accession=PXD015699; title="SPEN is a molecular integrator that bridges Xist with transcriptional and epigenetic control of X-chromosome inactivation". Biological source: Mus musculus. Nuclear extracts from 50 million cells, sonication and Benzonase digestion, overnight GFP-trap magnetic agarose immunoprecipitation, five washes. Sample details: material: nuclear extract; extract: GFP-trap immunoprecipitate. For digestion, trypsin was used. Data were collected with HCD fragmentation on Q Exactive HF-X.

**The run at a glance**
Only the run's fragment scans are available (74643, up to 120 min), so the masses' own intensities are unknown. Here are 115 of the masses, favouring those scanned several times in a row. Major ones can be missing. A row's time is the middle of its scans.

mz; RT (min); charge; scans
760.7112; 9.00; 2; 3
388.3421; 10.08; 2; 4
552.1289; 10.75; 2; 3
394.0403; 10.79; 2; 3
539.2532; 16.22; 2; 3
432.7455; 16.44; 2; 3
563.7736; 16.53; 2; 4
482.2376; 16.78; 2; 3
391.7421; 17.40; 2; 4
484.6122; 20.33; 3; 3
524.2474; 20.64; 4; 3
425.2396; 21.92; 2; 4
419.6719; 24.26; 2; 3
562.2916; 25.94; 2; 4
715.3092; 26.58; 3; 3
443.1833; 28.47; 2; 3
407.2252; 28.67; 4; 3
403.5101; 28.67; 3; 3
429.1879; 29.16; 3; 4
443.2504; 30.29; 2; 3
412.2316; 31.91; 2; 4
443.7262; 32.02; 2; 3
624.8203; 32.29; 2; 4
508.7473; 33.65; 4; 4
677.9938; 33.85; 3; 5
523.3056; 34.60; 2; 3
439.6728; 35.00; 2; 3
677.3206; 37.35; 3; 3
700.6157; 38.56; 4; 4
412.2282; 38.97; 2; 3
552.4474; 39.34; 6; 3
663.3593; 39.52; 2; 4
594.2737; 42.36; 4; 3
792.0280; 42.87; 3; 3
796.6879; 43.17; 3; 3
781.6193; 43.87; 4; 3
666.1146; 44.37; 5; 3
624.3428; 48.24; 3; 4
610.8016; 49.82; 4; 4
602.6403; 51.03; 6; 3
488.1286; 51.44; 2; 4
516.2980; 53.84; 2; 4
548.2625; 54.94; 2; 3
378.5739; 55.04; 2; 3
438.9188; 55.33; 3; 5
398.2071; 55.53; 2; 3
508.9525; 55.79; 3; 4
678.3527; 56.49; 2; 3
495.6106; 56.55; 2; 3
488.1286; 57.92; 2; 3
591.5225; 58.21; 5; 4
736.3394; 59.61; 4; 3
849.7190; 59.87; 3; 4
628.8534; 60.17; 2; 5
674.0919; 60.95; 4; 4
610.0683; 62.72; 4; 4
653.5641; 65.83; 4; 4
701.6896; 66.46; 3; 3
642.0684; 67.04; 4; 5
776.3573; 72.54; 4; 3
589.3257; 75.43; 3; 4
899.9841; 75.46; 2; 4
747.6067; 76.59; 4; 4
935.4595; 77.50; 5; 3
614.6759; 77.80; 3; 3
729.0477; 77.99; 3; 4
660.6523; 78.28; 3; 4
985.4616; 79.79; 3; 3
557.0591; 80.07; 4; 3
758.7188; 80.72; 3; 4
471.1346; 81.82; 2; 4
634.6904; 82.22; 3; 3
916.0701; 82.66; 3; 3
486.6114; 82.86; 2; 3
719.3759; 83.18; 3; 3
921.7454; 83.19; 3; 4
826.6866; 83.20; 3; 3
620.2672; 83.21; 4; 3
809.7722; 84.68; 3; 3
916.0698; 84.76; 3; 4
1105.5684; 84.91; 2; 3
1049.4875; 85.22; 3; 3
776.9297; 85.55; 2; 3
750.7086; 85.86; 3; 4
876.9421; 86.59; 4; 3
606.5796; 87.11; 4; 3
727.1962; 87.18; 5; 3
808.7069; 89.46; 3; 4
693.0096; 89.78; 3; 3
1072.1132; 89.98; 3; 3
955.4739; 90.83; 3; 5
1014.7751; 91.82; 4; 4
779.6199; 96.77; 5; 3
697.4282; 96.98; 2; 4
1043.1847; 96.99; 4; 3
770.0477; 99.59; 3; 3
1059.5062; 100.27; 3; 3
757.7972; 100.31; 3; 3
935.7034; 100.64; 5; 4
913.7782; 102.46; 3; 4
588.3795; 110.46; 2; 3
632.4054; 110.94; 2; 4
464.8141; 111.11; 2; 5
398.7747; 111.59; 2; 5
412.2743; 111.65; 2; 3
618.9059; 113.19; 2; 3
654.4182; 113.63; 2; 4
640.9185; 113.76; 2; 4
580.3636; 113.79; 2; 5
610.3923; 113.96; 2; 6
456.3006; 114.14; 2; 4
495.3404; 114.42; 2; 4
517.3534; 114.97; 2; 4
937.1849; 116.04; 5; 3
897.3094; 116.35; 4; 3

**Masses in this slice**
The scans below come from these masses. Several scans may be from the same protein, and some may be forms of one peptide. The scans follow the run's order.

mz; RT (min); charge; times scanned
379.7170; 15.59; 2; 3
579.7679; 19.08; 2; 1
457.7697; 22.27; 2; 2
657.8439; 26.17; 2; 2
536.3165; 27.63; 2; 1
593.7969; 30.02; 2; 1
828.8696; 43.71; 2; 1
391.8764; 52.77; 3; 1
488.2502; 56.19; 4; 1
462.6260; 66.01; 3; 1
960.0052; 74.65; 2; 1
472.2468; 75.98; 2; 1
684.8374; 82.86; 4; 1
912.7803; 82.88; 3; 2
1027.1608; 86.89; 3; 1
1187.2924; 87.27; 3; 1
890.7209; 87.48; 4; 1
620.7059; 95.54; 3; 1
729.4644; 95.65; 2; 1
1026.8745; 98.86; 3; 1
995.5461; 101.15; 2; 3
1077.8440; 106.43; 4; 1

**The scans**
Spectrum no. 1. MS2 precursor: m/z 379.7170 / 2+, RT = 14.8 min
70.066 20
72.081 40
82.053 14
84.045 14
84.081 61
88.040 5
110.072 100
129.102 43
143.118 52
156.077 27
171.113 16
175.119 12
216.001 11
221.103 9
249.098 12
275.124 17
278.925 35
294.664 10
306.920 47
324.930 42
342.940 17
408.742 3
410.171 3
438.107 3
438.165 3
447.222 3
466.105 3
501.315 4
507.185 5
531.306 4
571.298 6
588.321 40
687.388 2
Identified fragments: 175.119 -> y1 +R, 588.321 -> y5, 294.664 -> y5^2, 687.388 -> y6 +V, 171.113 -> b2 +AV, 571.298 -> y5-NH3, 143.118 -> a2, 72.081 -> imm(V), 84.081 -> imm(K-NH3)
Interpretation: AVGNKNR
Confidence: strong

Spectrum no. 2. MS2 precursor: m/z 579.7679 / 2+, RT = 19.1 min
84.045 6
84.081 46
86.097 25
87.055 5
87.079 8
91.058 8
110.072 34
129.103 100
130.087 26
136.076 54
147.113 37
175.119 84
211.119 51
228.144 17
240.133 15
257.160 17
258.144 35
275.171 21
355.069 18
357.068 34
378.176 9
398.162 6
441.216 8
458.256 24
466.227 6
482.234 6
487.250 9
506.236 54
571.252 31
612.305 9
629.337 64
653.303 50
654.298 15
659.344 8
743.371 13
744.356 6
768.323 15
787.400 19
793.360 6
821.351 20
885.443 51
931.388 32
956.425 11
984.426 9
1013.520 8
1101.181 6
Identified fragments: 175.119 -> y1 +R, 482.234 -> y4 +SGY, 653.303 -> y6 +NG, 768.323 -> y7 +D, 931.388 -> y8 +Y, 228.144 -> b2 +AR, 506.236 -> b4 +YD, 821.351 -> b8, 984.426 -> b9 +Y, 378.176 -> y3-NH3, 211.119 -> b2-NH3, 793.360 -> a8, 956.425 -> a9, 571.252 -> p-NH3^2, 87.055 -> imm(N), 136.076 -> imm(Y)
Interpretation: ARYDNGSGYR
Confidence: very strong

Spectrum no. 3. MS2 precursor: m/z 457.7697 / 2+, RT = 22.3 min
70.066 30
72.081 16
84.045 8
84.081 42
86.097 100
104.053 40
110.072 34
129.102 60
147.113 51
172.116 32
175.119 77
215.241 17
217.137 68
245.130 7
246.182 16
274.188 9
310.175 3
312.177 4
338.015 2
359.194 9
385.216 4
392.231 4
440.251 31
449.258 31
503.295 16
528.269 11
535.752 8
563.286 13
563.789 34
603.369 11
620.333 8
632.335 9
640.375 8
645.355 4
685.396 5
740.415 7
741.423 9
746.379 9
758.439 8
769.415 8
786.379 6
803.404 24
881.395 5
Identified fragments: 175.119 -> y1 +R, 312.177 -> y2 +H, 645.355 -> y5 +GYI, 758.439 -> y6 +L, 603.369 -> b5, 740.415 -> b6 +H, 741.423 -> y6-NH3, 449.258 -> p-NH3^2, 86.097 -> imm(L/I), 110.072 -> imm(H)
Interpretation: RLGYIHR
Confidence: strong

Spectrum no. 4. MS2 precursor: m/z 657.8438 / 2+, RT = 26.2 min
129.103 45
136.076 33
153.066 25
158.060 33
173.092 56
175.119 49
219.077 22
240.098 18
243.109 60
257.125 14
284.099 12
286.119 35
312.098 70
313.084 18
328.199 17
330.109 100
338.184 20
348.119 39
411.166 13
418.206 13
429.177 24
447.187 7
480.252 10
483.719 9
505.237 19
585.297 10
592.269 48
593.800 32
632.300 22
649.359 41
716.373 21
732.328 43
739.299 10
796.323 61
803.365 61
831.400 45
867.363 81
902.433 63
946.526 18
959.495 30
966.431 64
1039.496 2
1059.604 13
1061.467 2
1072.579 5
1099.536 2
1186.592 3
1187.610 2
Identified fragments: 716.373 -> y5, 831.400 -> y6 +D, 959.495 -> y7 +K, 480.252 -> y7^2, 1072.579 -> y8 +L, 243.109 -> b3 +GAN, 129.103 -> y1-H2O, 585.297 -> y9-NH3^2, 338.184 -> b4-H2O, 136.076 -> imm(Y)
Interpretation: GANLKDYYSRK
Confidence: strong

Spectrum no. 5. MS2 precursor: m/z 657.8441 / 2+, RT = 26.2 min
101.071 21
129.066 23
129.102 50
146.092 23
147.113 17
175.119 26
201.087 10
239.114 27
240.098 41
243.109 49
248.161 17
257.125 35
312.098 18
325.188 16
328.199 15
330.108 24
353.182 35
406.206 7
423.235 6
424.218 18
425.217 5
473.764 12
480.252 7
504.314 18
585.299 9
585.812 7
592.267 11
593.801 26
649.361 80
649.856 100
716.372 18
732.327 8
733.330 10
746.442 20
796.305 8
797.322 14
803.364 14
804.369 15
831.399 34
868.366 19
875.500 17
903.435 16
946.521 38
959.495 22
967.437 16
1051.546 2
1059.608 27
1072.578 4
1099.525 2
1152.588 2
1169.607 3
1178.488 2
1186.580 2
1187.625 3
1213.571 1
The same precursor as scan 4 and at about the same time. The peaks in common include scan 4's b3, y5, y6, y7, y7^2 and y8.
Identified fragments: 147.113 -> y1 +K, 716.372 -> y5, 831.399 -> y6 +D, 959.495 -> y7 +K, 480.252 -> y7^2, 1072.578 -> y8 +L, 129.066 -> b2 +GA, 243.109 -> b3 +N, 129.102 -> y1-H2O, 585.299 -> y9-NH3^2, 101.071 -> a2
Interpretation: GANLKDYYSRK
Confidence: very strong

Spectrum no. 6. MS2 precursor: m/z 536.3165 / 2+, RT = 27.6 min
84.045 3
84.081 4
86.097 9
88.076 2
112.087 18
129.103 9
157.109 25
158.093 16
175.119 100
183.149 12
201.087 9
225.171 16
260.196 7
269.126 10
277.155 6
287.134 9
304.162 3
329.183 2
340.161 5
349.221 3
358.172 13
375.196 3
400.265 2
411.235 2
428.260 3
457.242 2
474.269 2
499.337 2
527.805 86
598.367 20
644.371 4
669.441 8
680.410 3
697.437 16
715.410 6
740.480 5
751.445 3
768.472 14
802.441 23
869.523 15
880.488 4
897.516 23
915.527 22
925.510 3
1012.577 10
Identified fragments: 175.119 -> y1 +R, 304.162 -> y2 +E, 375.196 -> y3 +A, 474.269 -> y4 +V, 644.371 -> y6 +VA, 715.410 -> y7 +A, 802.441 -> y8 +S, 915.527 -> y9 +I, 428.260 -> b4, 598.367 -> b6 +VA, 697.437 -> b7 +V, 349.221 -> b7^2, 768.472 -> b8 +A, 897.516 -> b9 +E, 157.109 -> y1-H2O, 158.093 -> y1-NH3, 287.134 -> y2-NH3, 358.172 -> y3-NH3, 457.242 -> y4-NH3, 411.235 -> b4-NH3, 680.410 -> b7-NH3, 751.445 -> b8-NH3, 880.488 -> b9-NH3, 400.265 -> a4, 669.441 -> a7, 740.480 -> a8, 869.523 -> a9, 527.805 -> p-NH3^2, 201.087 -> internal AE, 329.183 -> internal SAVA, 84.045 -> imm(E-H2O), 86.097 -> imm(L/I), 112.087 -> imm(R-NH3)
Interpretation: RISAVAVAER
Confidence: very strong

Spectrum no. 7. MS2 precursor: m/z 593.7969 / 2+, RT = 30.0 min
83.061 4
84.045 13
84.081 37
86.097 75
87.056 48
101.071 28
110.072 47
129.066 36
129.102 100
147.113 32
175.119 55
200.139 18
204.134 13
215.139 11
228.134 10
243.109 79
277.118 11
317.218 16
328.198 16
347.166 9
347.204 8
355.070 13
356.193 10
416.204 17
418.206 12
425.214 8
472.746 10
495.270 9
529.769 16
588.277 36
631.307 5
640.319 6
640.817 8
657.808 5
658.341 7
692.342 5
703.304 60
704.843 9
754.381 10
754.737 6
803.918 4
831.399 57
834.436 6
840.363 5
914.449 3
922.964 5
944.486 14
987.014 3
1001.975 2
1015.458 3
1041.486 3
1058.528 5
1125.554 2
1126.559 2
Compared with scan 4, the neutral mass is about 128.09 Da lighter. The peaks in common include scan 4's b3. Shifted by that mass, divided by the ion's charge: that scan's y5 to 588.277 (y4 here), y6 to 703.304 (y5 here), y7 to 831.399 (y6 here), y7^2 to 416.204 (y6^2 here), y8 to 944.486 (y7 here).
Identified fragments: 175.119 -> y1 +R, 425.214 -> y3 +YS, 588.277 -> y4 +Y, 703.304 -> y5 +D, 831.399 -> y6 +K, 416.204 -> y6^2, 944.486 -> y7 +L, 472.746 -> y7^2, 1058.528 -> y8 +N, 529.769 -> y8^2, 129.066 -> b2 +GA, 243.109 -> b3 +N, 356.193 -> b4 +L, 101.071 -> a2, 328.198 -> a4, 200.139 -> internal NL-CO, 228.134 -> internal NL, 84.081 -> imm(K-NH3), 86.097 -> imm(L/I), 87.056 -> imm(N)
Interpretation: GANLKDYYSR
Confidence: very strong

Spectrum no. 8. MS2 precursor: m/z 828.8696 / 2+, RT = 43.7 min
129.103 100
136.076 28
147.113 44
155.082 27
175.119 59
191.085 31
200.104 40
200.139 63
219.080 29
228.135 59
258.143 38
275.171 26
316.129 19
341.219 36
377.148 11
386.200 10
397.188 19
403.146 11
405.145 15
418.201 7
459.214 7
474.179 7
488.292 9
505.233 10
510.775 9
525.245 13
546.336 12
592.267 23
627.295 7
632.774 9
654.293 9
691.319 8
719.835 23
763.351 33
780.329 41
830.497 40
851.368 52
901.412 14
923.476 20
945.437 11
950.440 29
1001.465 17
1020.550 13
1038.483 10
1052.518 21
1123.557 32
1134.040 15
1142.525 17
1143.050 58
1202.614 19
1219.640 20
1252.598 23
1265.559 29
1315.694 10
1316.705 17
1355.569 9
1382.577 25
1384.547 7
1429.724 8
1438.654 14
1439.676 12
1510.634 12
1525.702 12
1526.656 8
Identified fragments: 147.113 -> y1 +K, 275.171 -> y2 +Q, 654.293 -> y5 +FCE, 923.476 -> y7 +IR, 1052.518 -> y8 +E, 1123.557 -> y9 +A, 1252.598 -> y10 +E, 691.319 -> y11^2 +E, 1438.654 -> y12 +G, 719.835 -> y12^2, 1525.702 -> y13 +S, 763.351 -> y13^2, 219.080 -> b2 +MS, 405.145 -> b4 +GE, 1382.577 -> b12, 1510.634 -> b13 +Q, 129.103 -> y1-H2O, 258.143 -> y2-NH3, 386.200 -> y3-H2O, 191.085 -> a2, 377.148 -> a4, 403.146 -> internal SGEE
Interpretation: MSGEEAEIRFCEQK
Confidence: very strong

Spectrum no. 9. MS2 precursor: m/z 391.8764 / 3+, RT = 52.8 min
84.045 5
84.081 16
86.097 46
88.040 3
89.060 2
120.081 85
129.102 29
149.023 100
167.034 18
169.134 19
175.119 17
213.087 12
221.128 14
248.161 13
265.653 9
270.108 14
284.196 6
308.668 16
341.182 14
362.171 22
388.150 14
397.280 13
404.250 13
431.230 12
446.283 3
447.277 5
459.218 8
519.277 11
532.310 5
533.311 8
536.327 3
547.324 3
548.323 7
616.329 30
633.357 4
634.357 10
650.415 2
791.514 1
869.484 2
Identified fragments: 248.161 -> y2 +TK, 404.250 -> y4 +GV, 519.277 -> y5 +D, 616.329 -> y6 +P, 308.668 -> y6^2, 362.171 -> b3 +VFD, 129.102 -> y1-H2O, 270.108 -> internal PDG, 84.081 -> imm(K-NH3), 88.040 -> imm(D), 120.081 -> imm(F)
Interpretation: VFDPVPDGVTK
Confidence: very strong

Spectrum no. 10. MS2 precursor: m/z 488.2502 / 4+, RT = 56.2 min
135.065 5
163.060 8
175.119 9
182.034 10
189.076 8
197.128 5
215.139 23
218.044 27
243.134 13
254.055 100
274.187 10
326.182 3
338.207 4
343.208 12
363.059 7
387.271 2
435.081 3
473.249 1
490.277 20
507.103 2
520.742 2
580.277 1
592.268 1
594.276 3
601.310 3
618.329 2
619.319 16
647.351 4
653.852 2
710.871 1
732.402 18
Identified fragments: none
Interpretation: unassigned

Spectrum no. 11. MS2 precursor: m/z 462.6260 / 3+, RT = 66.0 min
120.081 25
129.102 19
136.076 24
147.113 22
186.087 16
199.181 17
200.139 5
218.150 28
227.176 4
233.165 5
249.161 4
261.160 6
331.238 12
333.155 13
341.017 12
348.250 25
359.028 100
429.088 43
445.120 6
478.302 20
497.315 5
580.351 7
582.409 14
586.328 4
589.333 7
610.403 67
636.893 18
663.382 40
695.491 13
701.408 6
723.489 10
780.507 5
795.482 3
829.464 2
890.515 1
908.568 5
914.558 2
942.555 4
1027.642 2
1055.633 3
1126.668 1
Identified fragments: 147.113 -> y1 +K, 218.150 -> y2 +A, 331.238 -> y3 +L, 478.302 -> y4 +F, 663.382 -> y6 +GQ, 890.515 -> y9 +GGI, 580.351 -> y11^2 +RL, 636.893 -> y12^2 +L, 227.176 -> b2 +LL, 610.403 -> b6, 723.489 -> b7 +I, 780.507 -> b8 +G, 908.568 -> b9 +Q, 1055.633 -> b10 +F, 129.102 -> y1-H2O, 200.139 -> y2-H2O, 589.333 -> y5-NH3, 199.181 -> a2, 582.409 -> a6, 695.491 -> a7, 1027.642 -> a10, 186.087 -> internal GQ, 233.165 -> internal FL-CO, 261.160 -> internal FL, 333.155 -> internal GQF, 120.081 -> imm(F)
Interpretation: LLRLGGIGQFLAK
Confidence: very strong

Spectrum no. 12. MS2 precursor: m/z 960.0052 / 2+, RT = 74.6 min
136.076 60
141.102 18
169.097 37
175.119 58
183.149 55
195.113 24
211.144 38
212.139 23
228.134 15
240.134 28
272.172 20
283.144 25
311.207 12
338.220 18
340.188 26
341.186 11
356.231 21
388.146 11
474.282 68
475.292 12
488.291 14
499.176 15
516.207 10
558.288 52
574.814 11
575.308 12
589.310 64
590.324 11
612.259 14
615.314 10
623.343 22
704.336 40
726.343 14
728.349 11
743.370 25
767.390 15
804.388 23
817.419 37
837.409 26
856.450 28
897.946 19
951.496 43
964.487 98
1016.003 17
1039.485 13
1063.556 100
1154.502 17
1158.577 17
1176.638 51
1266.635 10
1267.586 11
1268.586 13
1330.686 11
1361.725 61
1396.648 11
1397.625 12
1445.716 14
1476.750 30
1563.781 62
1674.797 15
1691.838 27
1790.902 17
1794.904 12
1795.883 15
Identified fragments: 175.119 -> y1 +R, 474.282 -> y3 +WI, 589.310 -> y4 +D, 704.336 -> y5 +D, 817.419 -> y6 +I, 964.487 -> y7 +F, 1063.556 -> y8 +V, 1176.638 -> y9 +I, 1361.725 -> y11 +GQ, 1476.750 -> y12 +D, 1563.781 -> y13 +S, 1691.838 -> y14 +Q, 1790.902 -> y15 +V, 356.231 -> b3 +KVQ, 558.288 -> b5 +SD, 615.314 -> b6 +G, 743.370 -> b7 +Q, 856.450 -> b8 +I, 1330.686 -> b12, 1445.716 -> b13 +D, 1674.797 -> y14-NH3, 837.409 -> y14-H2O^2, 211.144 -> b2-NH3, 338.220 -> b3-H2O, 726.343 -> b7-NH3, 951.496 -> p-NH3^2, 228.134 -> internal VQ, 388.146 -> internal QSDG
Interpretation: KVQSDGQIVFIDDWIR
Confidence: very strong

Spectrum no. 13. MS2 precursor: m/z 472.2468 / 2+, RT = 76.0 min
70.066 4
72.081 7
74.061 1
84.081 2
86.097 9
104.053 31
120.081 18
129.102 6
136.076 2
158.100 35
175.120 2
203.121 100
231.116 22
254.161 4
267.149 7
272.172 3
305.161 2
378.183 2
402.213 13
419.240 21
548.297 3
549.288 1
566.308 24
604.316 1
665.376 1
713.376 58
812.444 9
Identified fragments: 419.240 -> y3 +PRF, 566.308 -> y4 +F, 713.376 -> y5 +F, 812.444 -> y6 +V, 231.116 -> b2 +MV, 378.183 -> b3 +F, 305.161 -> y2-NH3, 402.213 -> y3-NH3, 548.297 -> y4-H2O, 203.121 -> a2, 254.161 -> internal PR, 70.066 -> imm(P), 72.081 -> imm(V), 104.053 -> imm(M), 120.081 -> imm(F)
Interpretation: MVFFPRF
Confidence: very strong

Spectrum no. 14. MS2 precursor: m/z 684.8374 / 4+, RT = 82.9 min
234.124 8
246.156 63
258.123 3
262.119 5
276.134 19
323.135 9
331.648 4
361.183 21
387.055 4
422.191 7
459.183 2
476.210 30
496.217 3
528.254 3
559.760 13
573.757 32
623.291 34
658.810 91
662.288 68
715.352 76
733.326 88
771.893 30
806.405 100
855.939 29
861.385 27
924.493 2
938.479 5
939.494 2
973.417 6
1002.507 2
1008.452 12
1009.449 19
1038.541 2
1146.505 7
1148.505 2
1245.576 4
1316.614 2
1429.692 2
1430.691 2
Identified fragments: 246.156 -> y2 +AR, 361.183 -> y3 +D, 476.210 -> y4 +D, 662.288 -> y5 +W, 331.648 -> y5^2, 733.326 -> y6 +A, 861.385 -> y7 +Q, 1008.452 -> y8 +F, 262.119 -> b2 +NF, 1009.449 -> b9, 1146.505 -> b10 +H, 573.757 -> b10^2, 1245.576 -> b11 +V, 623.291 -> b11^2, 1316.614 -> b12 +A, 658.810 -> b12^2, 1429.692 -> b13 +L, 715.352 -> b13^2, 771.893 -> b14^2 +L, 938.479 -> b17^2 +SVF, 1002.507 -> b18^2 +Q, 459.183 -> y4-NH3, 323.135 -> y5-NH3^2, 422.191 -> y7-H2O^2, 806.405 -> b15-H2O^2, 855.939 -> b16-H2O^2, 234.124 -> a2, 258.123 -> internal AW, 276.134 -> internal FQ, 1430.691 -> b13 13C
Interpretation: NFAGNRFSDHVALLSVFQAWDDAR
Confidence: very strong

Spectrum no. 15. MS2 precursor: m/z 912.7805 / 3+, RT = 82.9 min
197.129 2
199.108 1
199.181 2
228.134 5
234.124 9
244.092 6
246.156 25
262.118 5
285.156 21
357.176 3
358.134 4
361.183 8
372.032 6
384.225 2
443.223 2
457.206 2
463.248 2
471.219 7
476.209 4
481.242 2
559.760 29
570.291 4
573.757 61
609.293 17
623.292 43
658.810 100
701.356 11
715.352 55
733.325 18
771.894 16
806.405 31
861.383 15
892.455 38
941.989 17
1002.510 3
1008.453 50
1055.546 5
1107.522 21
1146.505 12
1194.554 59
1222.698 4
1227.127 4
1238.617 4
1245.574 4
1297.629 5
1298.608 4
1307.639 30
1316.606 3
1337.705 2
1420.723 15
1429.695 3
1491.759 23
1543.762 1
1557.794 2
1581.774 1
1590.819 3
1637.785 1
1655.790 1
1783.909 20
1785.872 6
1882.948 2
Same neutral mass as scan 14, in a different charge state and at about the same time. Recurring here: that scan's b14^2, b18^2, y2, y3, y4, y6, y7 and y8.
Identified fragments: 246.156 -> y2 +AR, 361.183 -> y3 +D, 476.209 -> y4 +D, 733.325 -> y6 +AW, 861.383 -> y7 +Q, 1008.453 -> y8 +F, 1107.522 -> y9 +V, 1194.554 -> y10 +S, 1307.639 -> y11 +L, 1420.723 -> y12 +L, 1491.759 -> y13 +A, 1590.819 -> y14 +V, 262.118 -> b2 +NF, 1146.505 -> b10, 573.757 -> b10^2, 1245.574 -> b11 +V, 623.292 -> b11^2, 1316.606 -> b12 +A, 658.810 -> b12^2, 1429.695 -> b13 +L, 715.352 -> b13^2, 771.894 -> b14^2 +L, 1002.510 -> b18^2, 1298.608 -> b12-H2O, 806.405 -> b15-H2O^2, 234.124 -> a2
Interpretation: NFAGNRFSDHVALLSVFQAWDDAR
Confidence: very strong

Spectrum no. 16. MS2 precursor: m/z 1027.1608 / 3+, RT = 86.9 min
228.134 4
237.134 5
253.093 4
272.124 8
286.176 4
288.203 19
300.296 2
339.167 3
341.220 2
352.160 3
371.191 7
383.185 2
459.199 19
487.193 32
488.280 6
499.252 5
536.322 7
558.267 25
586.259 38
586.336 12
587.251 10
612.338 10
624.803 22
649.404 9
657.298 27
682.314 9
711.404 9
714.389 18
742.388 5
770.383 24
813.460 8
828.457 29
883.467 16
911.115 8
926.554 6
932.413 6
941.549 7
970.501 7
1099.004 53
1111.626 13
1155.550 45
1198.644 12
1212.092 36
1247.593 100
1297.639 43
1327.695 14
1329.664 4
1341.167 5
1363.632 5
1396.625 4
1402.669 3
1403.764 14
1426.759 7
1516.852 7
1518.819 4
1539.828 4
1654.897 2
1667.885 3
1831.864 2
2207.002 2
Identified fragments: 288.203 -> y2 +IR, 488.280 -> y4 +AE, 624.803 -> y11^2, 1363.632 -> y12 +D, 682.314 -> y12^2, 932.413 -> y16^2, 1099.004 -> y19^2 +SVF, 1155.550 -> y20^2 +L, 1212.092 -> y21^2 +L, 1247.593 -> y22^2 +A, 487.193 -> b4, 586.259 -> b5 +V, 657.298 -> b6 +A, 770.383 -> b7 +L, 883.467 -> b8 +L, 970.501 -> b9 +S, 1831.864 -> b16, 1396.625 -> b25^2, 1198.644 -> b11-H2O, 459.199 -> a4, 558.267 -> a5, 742.388 -> a7, 237.134 -> internal HV, 253.093 -> internal DH, 352.160 -> internal DHV
Interpretation: FSDHVALLSVFQAWDDARMSGEEAEIR
Confidence: strong

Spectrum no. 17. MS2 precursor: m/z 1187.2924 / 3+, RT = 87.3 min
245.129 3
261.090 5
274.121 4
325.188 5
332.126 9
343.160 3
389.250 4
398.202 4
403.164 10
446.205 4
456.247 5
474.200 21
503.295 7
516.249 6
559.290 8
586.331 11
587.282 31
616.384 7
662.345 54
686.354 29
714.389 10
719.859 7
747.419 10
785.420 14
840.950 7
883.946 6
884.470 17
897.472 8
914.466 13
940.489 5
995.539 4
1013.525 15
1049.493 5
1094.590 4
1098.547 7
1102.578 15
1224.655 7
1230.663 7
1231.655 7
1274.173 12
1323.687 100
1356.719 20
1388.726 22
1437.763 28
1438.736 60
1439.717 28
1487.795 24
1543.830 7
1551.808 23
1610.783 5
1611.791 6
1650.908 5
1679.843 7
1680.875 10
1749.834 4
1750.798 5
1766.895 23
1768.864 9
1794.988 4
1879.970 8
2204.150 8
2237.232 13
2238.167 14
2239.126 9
Identified fragments: 389.250 -> y3 +TIR, 503.295 -> y4 +N, 616.384 -> y5 +L, 747.419 -> y6 +M, 884.470 -> y7 +H, 1323.687 -> y11, 662.345 -> y11^2, 719.859 -> y12^2 +D, 1551.808 -> y13 +L, 1679.843 -> y14 +Q, 1766.895 -> y15 +S, 883.946 -> y15^2, 1879.970 -> y16 +I, 940.489 -> y16^2, 2204.150 -> y19 +PNI, 1102.578 -> y19^2, 1230.663 -> y21^2 +KQ, 1437.763 -> y25^2, 1543.830 -> y27^2 +LV, 274.121 -> b3 +AAM, 403.164 -> b4 +E, 474.200 -> b5 +A, 587.282 -> b6 +L, 686.354 -> b7 +V, 785.420 -> b8 +V, 914.466 -> b9 +E, 1013.525 -> b10 +V, 1356.719 -> b13 +SKQ, 1680.875 -> b16 +PNI, 840.950 -> b16^2, 1274.173 -> b24^2, 1749.834 -> y15-NH3, 995.539 -> b10-H2O, 446.205 -> a5, 559.290 -> a6, 261.090 -> internal ME, 325.188 -> internal PNI, 332.126 -> internal AME, 343.160 -> internal VNE
Interpretation: AAMEALVVEVSKQPNIISQLDPVNEHMLNTIR
Confidence: very strong

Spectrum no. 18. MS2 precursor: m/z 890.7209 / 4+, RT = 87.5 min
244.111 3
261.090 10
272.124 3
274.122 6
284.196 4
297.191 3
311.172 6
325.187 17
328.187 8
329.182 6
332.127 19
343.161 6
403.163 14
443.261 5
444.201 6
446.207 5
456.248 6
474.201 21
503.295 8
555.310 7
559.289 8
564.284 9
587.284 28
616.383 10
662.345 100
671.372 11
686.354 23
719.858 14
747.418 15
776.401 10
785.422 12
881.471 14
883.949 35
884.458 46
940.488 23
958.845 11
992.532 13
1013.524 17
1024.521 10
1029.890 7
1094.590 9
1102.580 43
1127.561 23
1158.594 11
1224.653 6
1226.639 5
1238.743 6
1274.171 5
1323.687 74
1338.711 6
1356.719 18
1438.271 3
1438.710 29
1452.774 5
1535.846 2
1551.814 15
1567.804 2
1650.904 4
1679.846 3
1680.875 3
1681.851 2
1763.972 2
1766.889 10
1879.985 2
Same neutral mass as scan 17, at another charge and at about the same time. Recurring here: scan 17's y12^2, y13, y14, y15, y15^2, y16, y16^2 and y19^2.
Identified fragments: 503.295 -> y4, 616.383 -> y5 +L, 747.418 -> y6 +M, 1127.561 -> y9 +NEH, 564.284 -> y9^2, 1226.639 -> y10 +V, 1323.687 -> y11 +P, 662.345 -> y11^2, 1438.710 -> y12 +D, 719.858 -> y12^2, 1551.814 -> y13 +L, 776.401 -> y13^2, 1679.846 -> y14 +Q, 1766.889 -> y15 +S, 883.949 -> y15^2, 1879.985 -> y16 +I, 940.488 -> y16^2, 1102.580 -> y19^2 +PNI, 958.845 -> y25^3, 274.122 -> b3 +AAM, 403.163 -> b4 +E, 474.201 -> b5 +A, 587.284 -> b6 +L, 686.354 -> b7 +V, 785.422 -> b8 +V, 1013.524 -> b10 +EV, 1356.719 -> b13 +SKQ, 1567.804 -> b15 +PN, 1680.875 -> b16 +I, 1274.171 -> b24^2, 1338.711 -> b25^2 +E, 446.207 -> a5, 559.289 -> a6, 261.090 -> internal ME, 284.196 -> internal ALV, 311.172 -> internal PVN, 325.187 -> internal PNI, 328.187 -> internal VVE, 329.182 -> internal ISQ, 332.127 -> internal AME, 343.161 -> internal VNE, 443.261 -> internal VSKQ, 884.458 -> y15^2 13C
Interpretation: AAMEALVVEVSKQPNIISQLDPVNEHMLNTIR
Confidence: very strong

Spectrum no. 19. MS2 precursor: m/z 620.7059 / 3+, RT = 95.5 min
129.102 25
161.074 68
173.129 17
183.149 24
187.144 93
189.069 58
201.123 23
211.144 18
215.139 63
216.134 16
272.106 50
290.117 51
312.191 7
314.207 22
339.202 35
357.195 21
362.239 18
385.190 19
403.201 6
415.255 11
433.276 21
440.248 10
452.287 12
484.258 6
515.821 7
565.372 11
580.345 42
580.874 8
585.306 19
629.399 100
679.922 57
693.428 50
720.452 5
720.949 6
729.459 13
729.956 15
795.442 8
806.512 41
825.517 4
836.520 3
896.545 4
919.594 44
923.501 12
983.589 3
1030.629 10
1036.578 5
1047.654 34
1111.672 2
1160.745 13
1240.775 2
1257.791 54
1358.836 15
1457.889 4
Identified fragments: 362.239 -> y3 +SKK, 433.276 -> y4 +A, 580.345 -> y5 +F, 693.428 -> y6 +L, 806.512 -> y7 +L, 919.594 -> y8 +L, 1047.654 -> y9 +Q, 1160.745 -> y10 +L, 580.874 -> y10^2, 1257.791 -> y11 +P, 629.399 -> y11^2, 1358.836 -> y12 +T, 679.922 -> y12^2, 729.459 -> y13^2 +V, 836.520 -> y15^2 +TL, 189.069 -> b2 +GM, 290.117 -> b3 +T, 403.201 -> b4 +L, 129.102 -> y1-H2O, 1030.629 -> y9-NH3, 515.821 -> y9-NH3^2, 1240.775 -> y11-NH3, 720.452 -> y13-H2O^2, 720.949 -> y13-NH3^2, 272.106 -> b3-H2O, 385.190 -> b4-H2O, 484.258 -> b5-H2O, 585.306 -> b6-H2O, 795.442 -> b8-H2O, 923.501 -> b9-H2O, 1036.578 -> b10-H2O, 161.074 -> a2, 173.129 -> internal VT-CO, 183.149 -> internal PL-CO, 187.144 -> internal TL-CO, 201.123 -> internal VT, 211.144 -> internal PL, 215.139 -> internal TL, 216.134 -> internal SK, 312.191 -> internal TPL, 314.207 -> internal TLV, 339.202 -> internal PLQ, 415.255 -> internal TLVT, 440.248 -> internal TPLQ, 452.287 -> internal PLQL, 565.372 -> internal PLQLL, 729.956 -> y13^2 13C
Interpretation: GMTLVTPLQLLLFASKK
Confidence: very strong

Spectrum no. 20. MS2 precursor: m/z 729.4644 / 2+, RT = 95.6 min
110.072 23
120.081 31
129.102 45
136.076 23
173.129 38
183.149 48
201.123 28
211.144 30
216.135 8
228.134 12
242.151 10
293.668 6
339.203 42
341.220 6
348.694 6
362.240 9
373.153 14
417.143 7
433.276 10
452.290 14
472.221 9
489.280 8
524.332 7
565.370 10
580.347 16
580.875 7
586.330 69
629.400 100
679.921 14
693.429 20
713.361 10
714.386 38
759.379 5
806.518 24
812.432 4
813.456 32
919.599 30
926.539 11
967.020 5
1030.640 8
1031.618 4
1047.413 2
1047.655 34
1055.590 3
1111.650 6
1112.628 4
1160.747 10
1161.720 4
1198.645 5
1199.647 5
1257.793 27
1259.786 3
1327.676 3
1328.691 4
Against scan 19, this peptide measures about 402.18 Da lighter. Shared peaks include that scan's y7, y8, y9, y10, y10^2, y11, y11^2 and y12^2.
Identified fragments: 362.240 -> y3 +SKK, 433.276 -> y4 +A, 580.347 -> y5 +F, 693.429 -> y6 +L, 806.518 -> y7 +L, 919.599 -> y8 +L, 1047.655 -> y9 +Q, 524.332 -> y9^2, 1160.747 -> y10 +L, 580.875 -> y10^2, 1257.793 -> y11 +P, 629.400 -> y11^2, 679.921 -> y12^2 +T, 201.123 -> b2 +VT, 129.102 -> y1-H2O, 173.129 -> a2, 183.149 -> internal PL-CO, 211.144 -> internal PL, 216.135 -> internal SK, 242.151 -> internal LQ, 339.203 -> internal PLQ, 452.290 -> internal PLQL, 565.370 -> internal PLQLL, 120.081 -> imm(F)
Interpretation: VTPLQLLLFASKK
Confidence: strong

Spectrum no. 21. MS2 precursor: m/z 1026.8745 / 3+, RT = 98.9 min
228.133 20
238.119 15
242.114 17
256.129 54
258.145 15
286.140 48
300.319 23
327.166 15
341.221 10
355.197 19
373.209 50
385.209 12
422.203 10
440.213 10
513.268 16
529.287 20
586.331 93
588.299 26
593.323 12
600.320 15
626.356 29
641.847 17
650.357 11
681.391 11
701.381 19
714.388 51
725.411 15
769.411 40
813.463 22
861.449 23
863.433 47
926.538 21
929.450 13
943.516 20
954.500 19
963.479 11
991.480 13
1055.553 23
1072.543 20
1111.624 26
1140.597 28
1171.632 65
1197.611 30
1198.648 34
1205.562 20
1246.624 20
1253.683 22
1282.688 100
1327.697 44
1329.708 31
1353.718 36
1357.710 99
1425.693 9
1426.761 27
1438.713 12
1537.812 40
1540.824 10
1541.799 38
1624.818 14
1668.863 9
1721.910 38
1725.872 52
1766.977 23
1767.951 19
Identified fragments: 588.299 -> y5, 701.381 -> y6 +L, 943.516 -> y8 +EI, 1072.543 -> y9 +E, 593.323 -> y10^2 +I, 1282.688 -> y11 +P, 641.847 -> y11^2, 1353.718 -> y12 +A, 1537.812 -> y14 +PS, 769.411 -> y14^2, 1624.818 -> y15 +S, 1721.910 -> y16 +P, 861.449 -> y16^2, 954.500 -> y17^2 +W, 1140.597 -> y20^2 +SRE, 1253.683 -> y22^2 +LI, 373.209 -> b4, 1171.632 -> b11, 586.331 -> b11^2, 1357.710 -> b12 +W, 1541.799 -> b14 +PS, 1725.872 -> b16 +PS, 863.433 -> b16^2, 258.145 -> y2-H2O, 286.140 -> y5-NH3^2, 242.114 -> b3-H2O, 355.197 -> b4-H2O, 238.119 -> internal PSA-H2O, 256.129 -> internal PSA, 440.213 -> internal PSPSA
Interpretation: TASLAELISREWPSPSAPIEEILSQPEK
Confidence: very strong

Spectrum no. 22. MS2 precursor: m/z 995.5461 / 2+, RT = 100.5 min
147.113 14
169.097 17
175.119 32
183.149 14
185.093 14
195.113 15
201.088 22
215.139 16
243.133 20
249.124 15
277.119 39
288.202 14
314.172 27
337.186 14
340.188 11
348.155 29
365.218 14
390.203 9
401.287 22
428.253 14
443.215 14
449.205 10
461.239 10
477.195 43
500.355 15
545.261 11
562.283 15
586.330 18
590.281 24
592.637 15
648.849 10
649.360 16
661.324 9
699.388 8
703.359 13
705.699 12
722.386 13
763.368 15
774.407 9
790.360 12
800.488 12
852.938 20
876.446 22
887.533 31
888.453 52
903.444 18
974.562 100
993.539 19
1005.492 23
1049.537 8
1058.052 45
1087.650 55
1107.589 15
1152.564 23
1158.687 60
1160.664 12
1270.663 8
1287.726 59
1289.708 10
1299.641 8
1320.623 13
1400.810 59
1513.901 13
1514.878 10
Identified fragments: 175.119 -> y1 +R, 288.202 -> y2 +I, 401.287 -> y3 +I, 500.355 -> y4 +V, 800.488 -> y7 +NSV, 887.533 -> y8 +S, 974.562 -> y9 +S, 1087.650 -> y10 +I, 1158.687 -> y11 +A, 1287.726 -> y12 +E, 1400.810 -> y13 +L, 1513.901 -> y14 +I, 277.119 -> b2 +FE, 348.155 -> b3 +A, 477.195 -> b4 +E, 590.281 -> b5 +I, 703.359 -> b6 +L, 903.444 -> b8 +EA, 249.124 -> a2, 449.205 -> a4, 562.283 -> a5, 201.088 -> internal EA, 215.139 -> internal EI-CO, 243.133 -> internal EI, 314.172 -> internal AEI, 443.215 -> internal EAEI
Interpretation: FEAEILEAISSNSVVIIR
Confidence: very strong

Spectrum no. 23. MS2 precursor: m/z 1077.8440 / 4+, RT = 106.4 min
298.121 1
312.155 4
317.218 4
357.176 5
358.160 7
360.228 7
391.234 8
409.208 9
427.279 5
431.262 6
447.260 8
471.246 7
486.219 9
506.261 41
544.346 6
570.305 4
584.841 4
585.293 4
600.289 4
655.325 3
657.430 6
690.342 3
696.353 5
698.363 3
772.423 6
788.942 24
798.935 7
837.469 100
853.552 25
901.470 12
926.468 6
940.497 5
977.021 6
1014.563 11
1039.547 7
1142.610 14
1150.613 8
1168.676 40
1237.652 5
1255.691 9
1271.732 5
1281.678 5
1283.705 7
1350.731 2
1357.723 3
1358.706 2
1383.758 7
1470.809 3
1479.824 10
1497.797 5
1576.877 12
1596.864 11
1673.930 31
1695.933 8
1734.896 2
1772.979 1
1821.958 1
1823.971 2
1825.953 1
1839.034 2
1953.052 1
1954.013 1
Identified fragments: 317.218 -> y3 +IGK, 431.262 -> y4 +N, 544.346 -> y5 +L, 657.430 -> y6 +I, 853.552 -> y8 +PV, 427.279 -> y8^2, 1168.676 -> y11 +PSM, 584.841 -> y11^2, 1283.705 -> y12 +D, 1479.824 -> y14 +PV, 1576.877 -> y15 +P, 788.942 -> y15^2, 1673.930 -> y16 +P, 837.469 -> y16^2, 360.228 -> b3 +VFL, 447.260 -> b4 +S, 772.423 -> b7 +PDL, 901.470 -> b8 +E, 1142.610 -> b10 +LQ, 1255.691 -> b11 +L, 1383.758 -> b12 +Q, 1497.797 -> b13 +N, 1596.864 -> b14 +V, 1695.933 -> b15 +V, 312.155 -> internal PVD, 357.176 -> internal VQE, 358.160 -> internal DLE, 391.234 -> internal VPPP, 409.208 -> internal PPVD, 471.246 -> internal DLEL, 486.219 -> internal QELD, 506.261 -> internal PPPVD, 696.353 -> internal PDLELQ
Interpretation: VFLSPDLELQLQNVVQELDLEIVPPPVDPSMPVILNIGK
Confidence: very strong

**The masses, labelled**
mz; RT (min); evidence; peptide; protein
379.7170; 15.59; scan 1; AVGNKNR; Dhx9
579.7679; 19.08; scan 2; ARYDNGSGYR; Dhx9
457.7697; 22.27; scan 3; RLGYIHR; Dhx9
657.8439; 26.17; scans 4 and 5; GANLKDYYSRK; Dhx9
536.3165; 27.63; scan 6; RISAVAVAER; Dhx9
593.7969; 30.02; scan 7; GANLKDYYSR; Dhx9
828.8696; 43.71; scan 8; MSGEEAEIRFCEQK; Dhx9
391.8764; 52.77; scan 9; VFDPVPDGVTK; Dhx9
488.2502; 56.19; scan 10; not assigned; -
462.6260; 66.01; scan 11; LLRLGGIGQFLAK; Dhx9
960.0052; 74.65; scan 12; KVQSDGQIVFIDDWIR; Dhx9
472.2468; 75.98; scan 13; MVFFPRF; Nlrp4f
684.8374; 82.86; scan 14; NFAGNRFSDHVALLSVFQAWDDAR; Dhx9
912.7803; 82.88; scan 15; NFAGNRFSDHVALLSVFQAWDDAR; Dhx9
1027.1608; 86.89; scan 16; FSDHVALLSVFQAWDDARMSGEEAEIR; Dhx9
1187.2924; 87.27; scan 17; AAMEALVVEVSKQPNIISQLDPVNEHMLNTIR; Dhx9
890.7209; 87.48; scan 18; AAMEALVVEVSKQPNIISQLDPVNEHMLNTIR; Dhx9
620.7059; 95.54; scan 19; GMTLVTPLQLLLFASKK; Dhx9
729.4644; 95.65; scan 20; VTPLQLLLFASKK; Dhx9
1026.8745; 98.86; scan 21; TASLAELISREWPSPSAPIEEILSQPEK; Nlrp4f
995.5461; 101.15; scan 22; FEAEILEAISSNSVVIIR; Dhx9
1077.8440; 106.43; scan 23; VFLSPDLELQLQNVVQELDLEIVPPPVDPSMPVILNIGK; Dhx9

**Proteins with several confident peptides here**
- Scans 1, 2, 3, 4, 5, 6, 7, 8, 9, 11, 12, 14, 15, 16, 17, 18, 19, 20, 22 and 23: 17 peptides of ATP-dependent RNA helicase A (Dhx9, O70133). These scans cover residues 25-31, 144-154, 278-316, 395-412, 449-458, 700-710, 809-821, 901-945, 1060-1091, 1106-1137 and 1166-1175 of its 1380 residues.
- Scans 13 and 21: 2 peptides of NLR family, pyrin domain containing 4F (Nlrp4f, L7N1W9). These scans cover residues 196-223 and 931-937 of its 937 residues.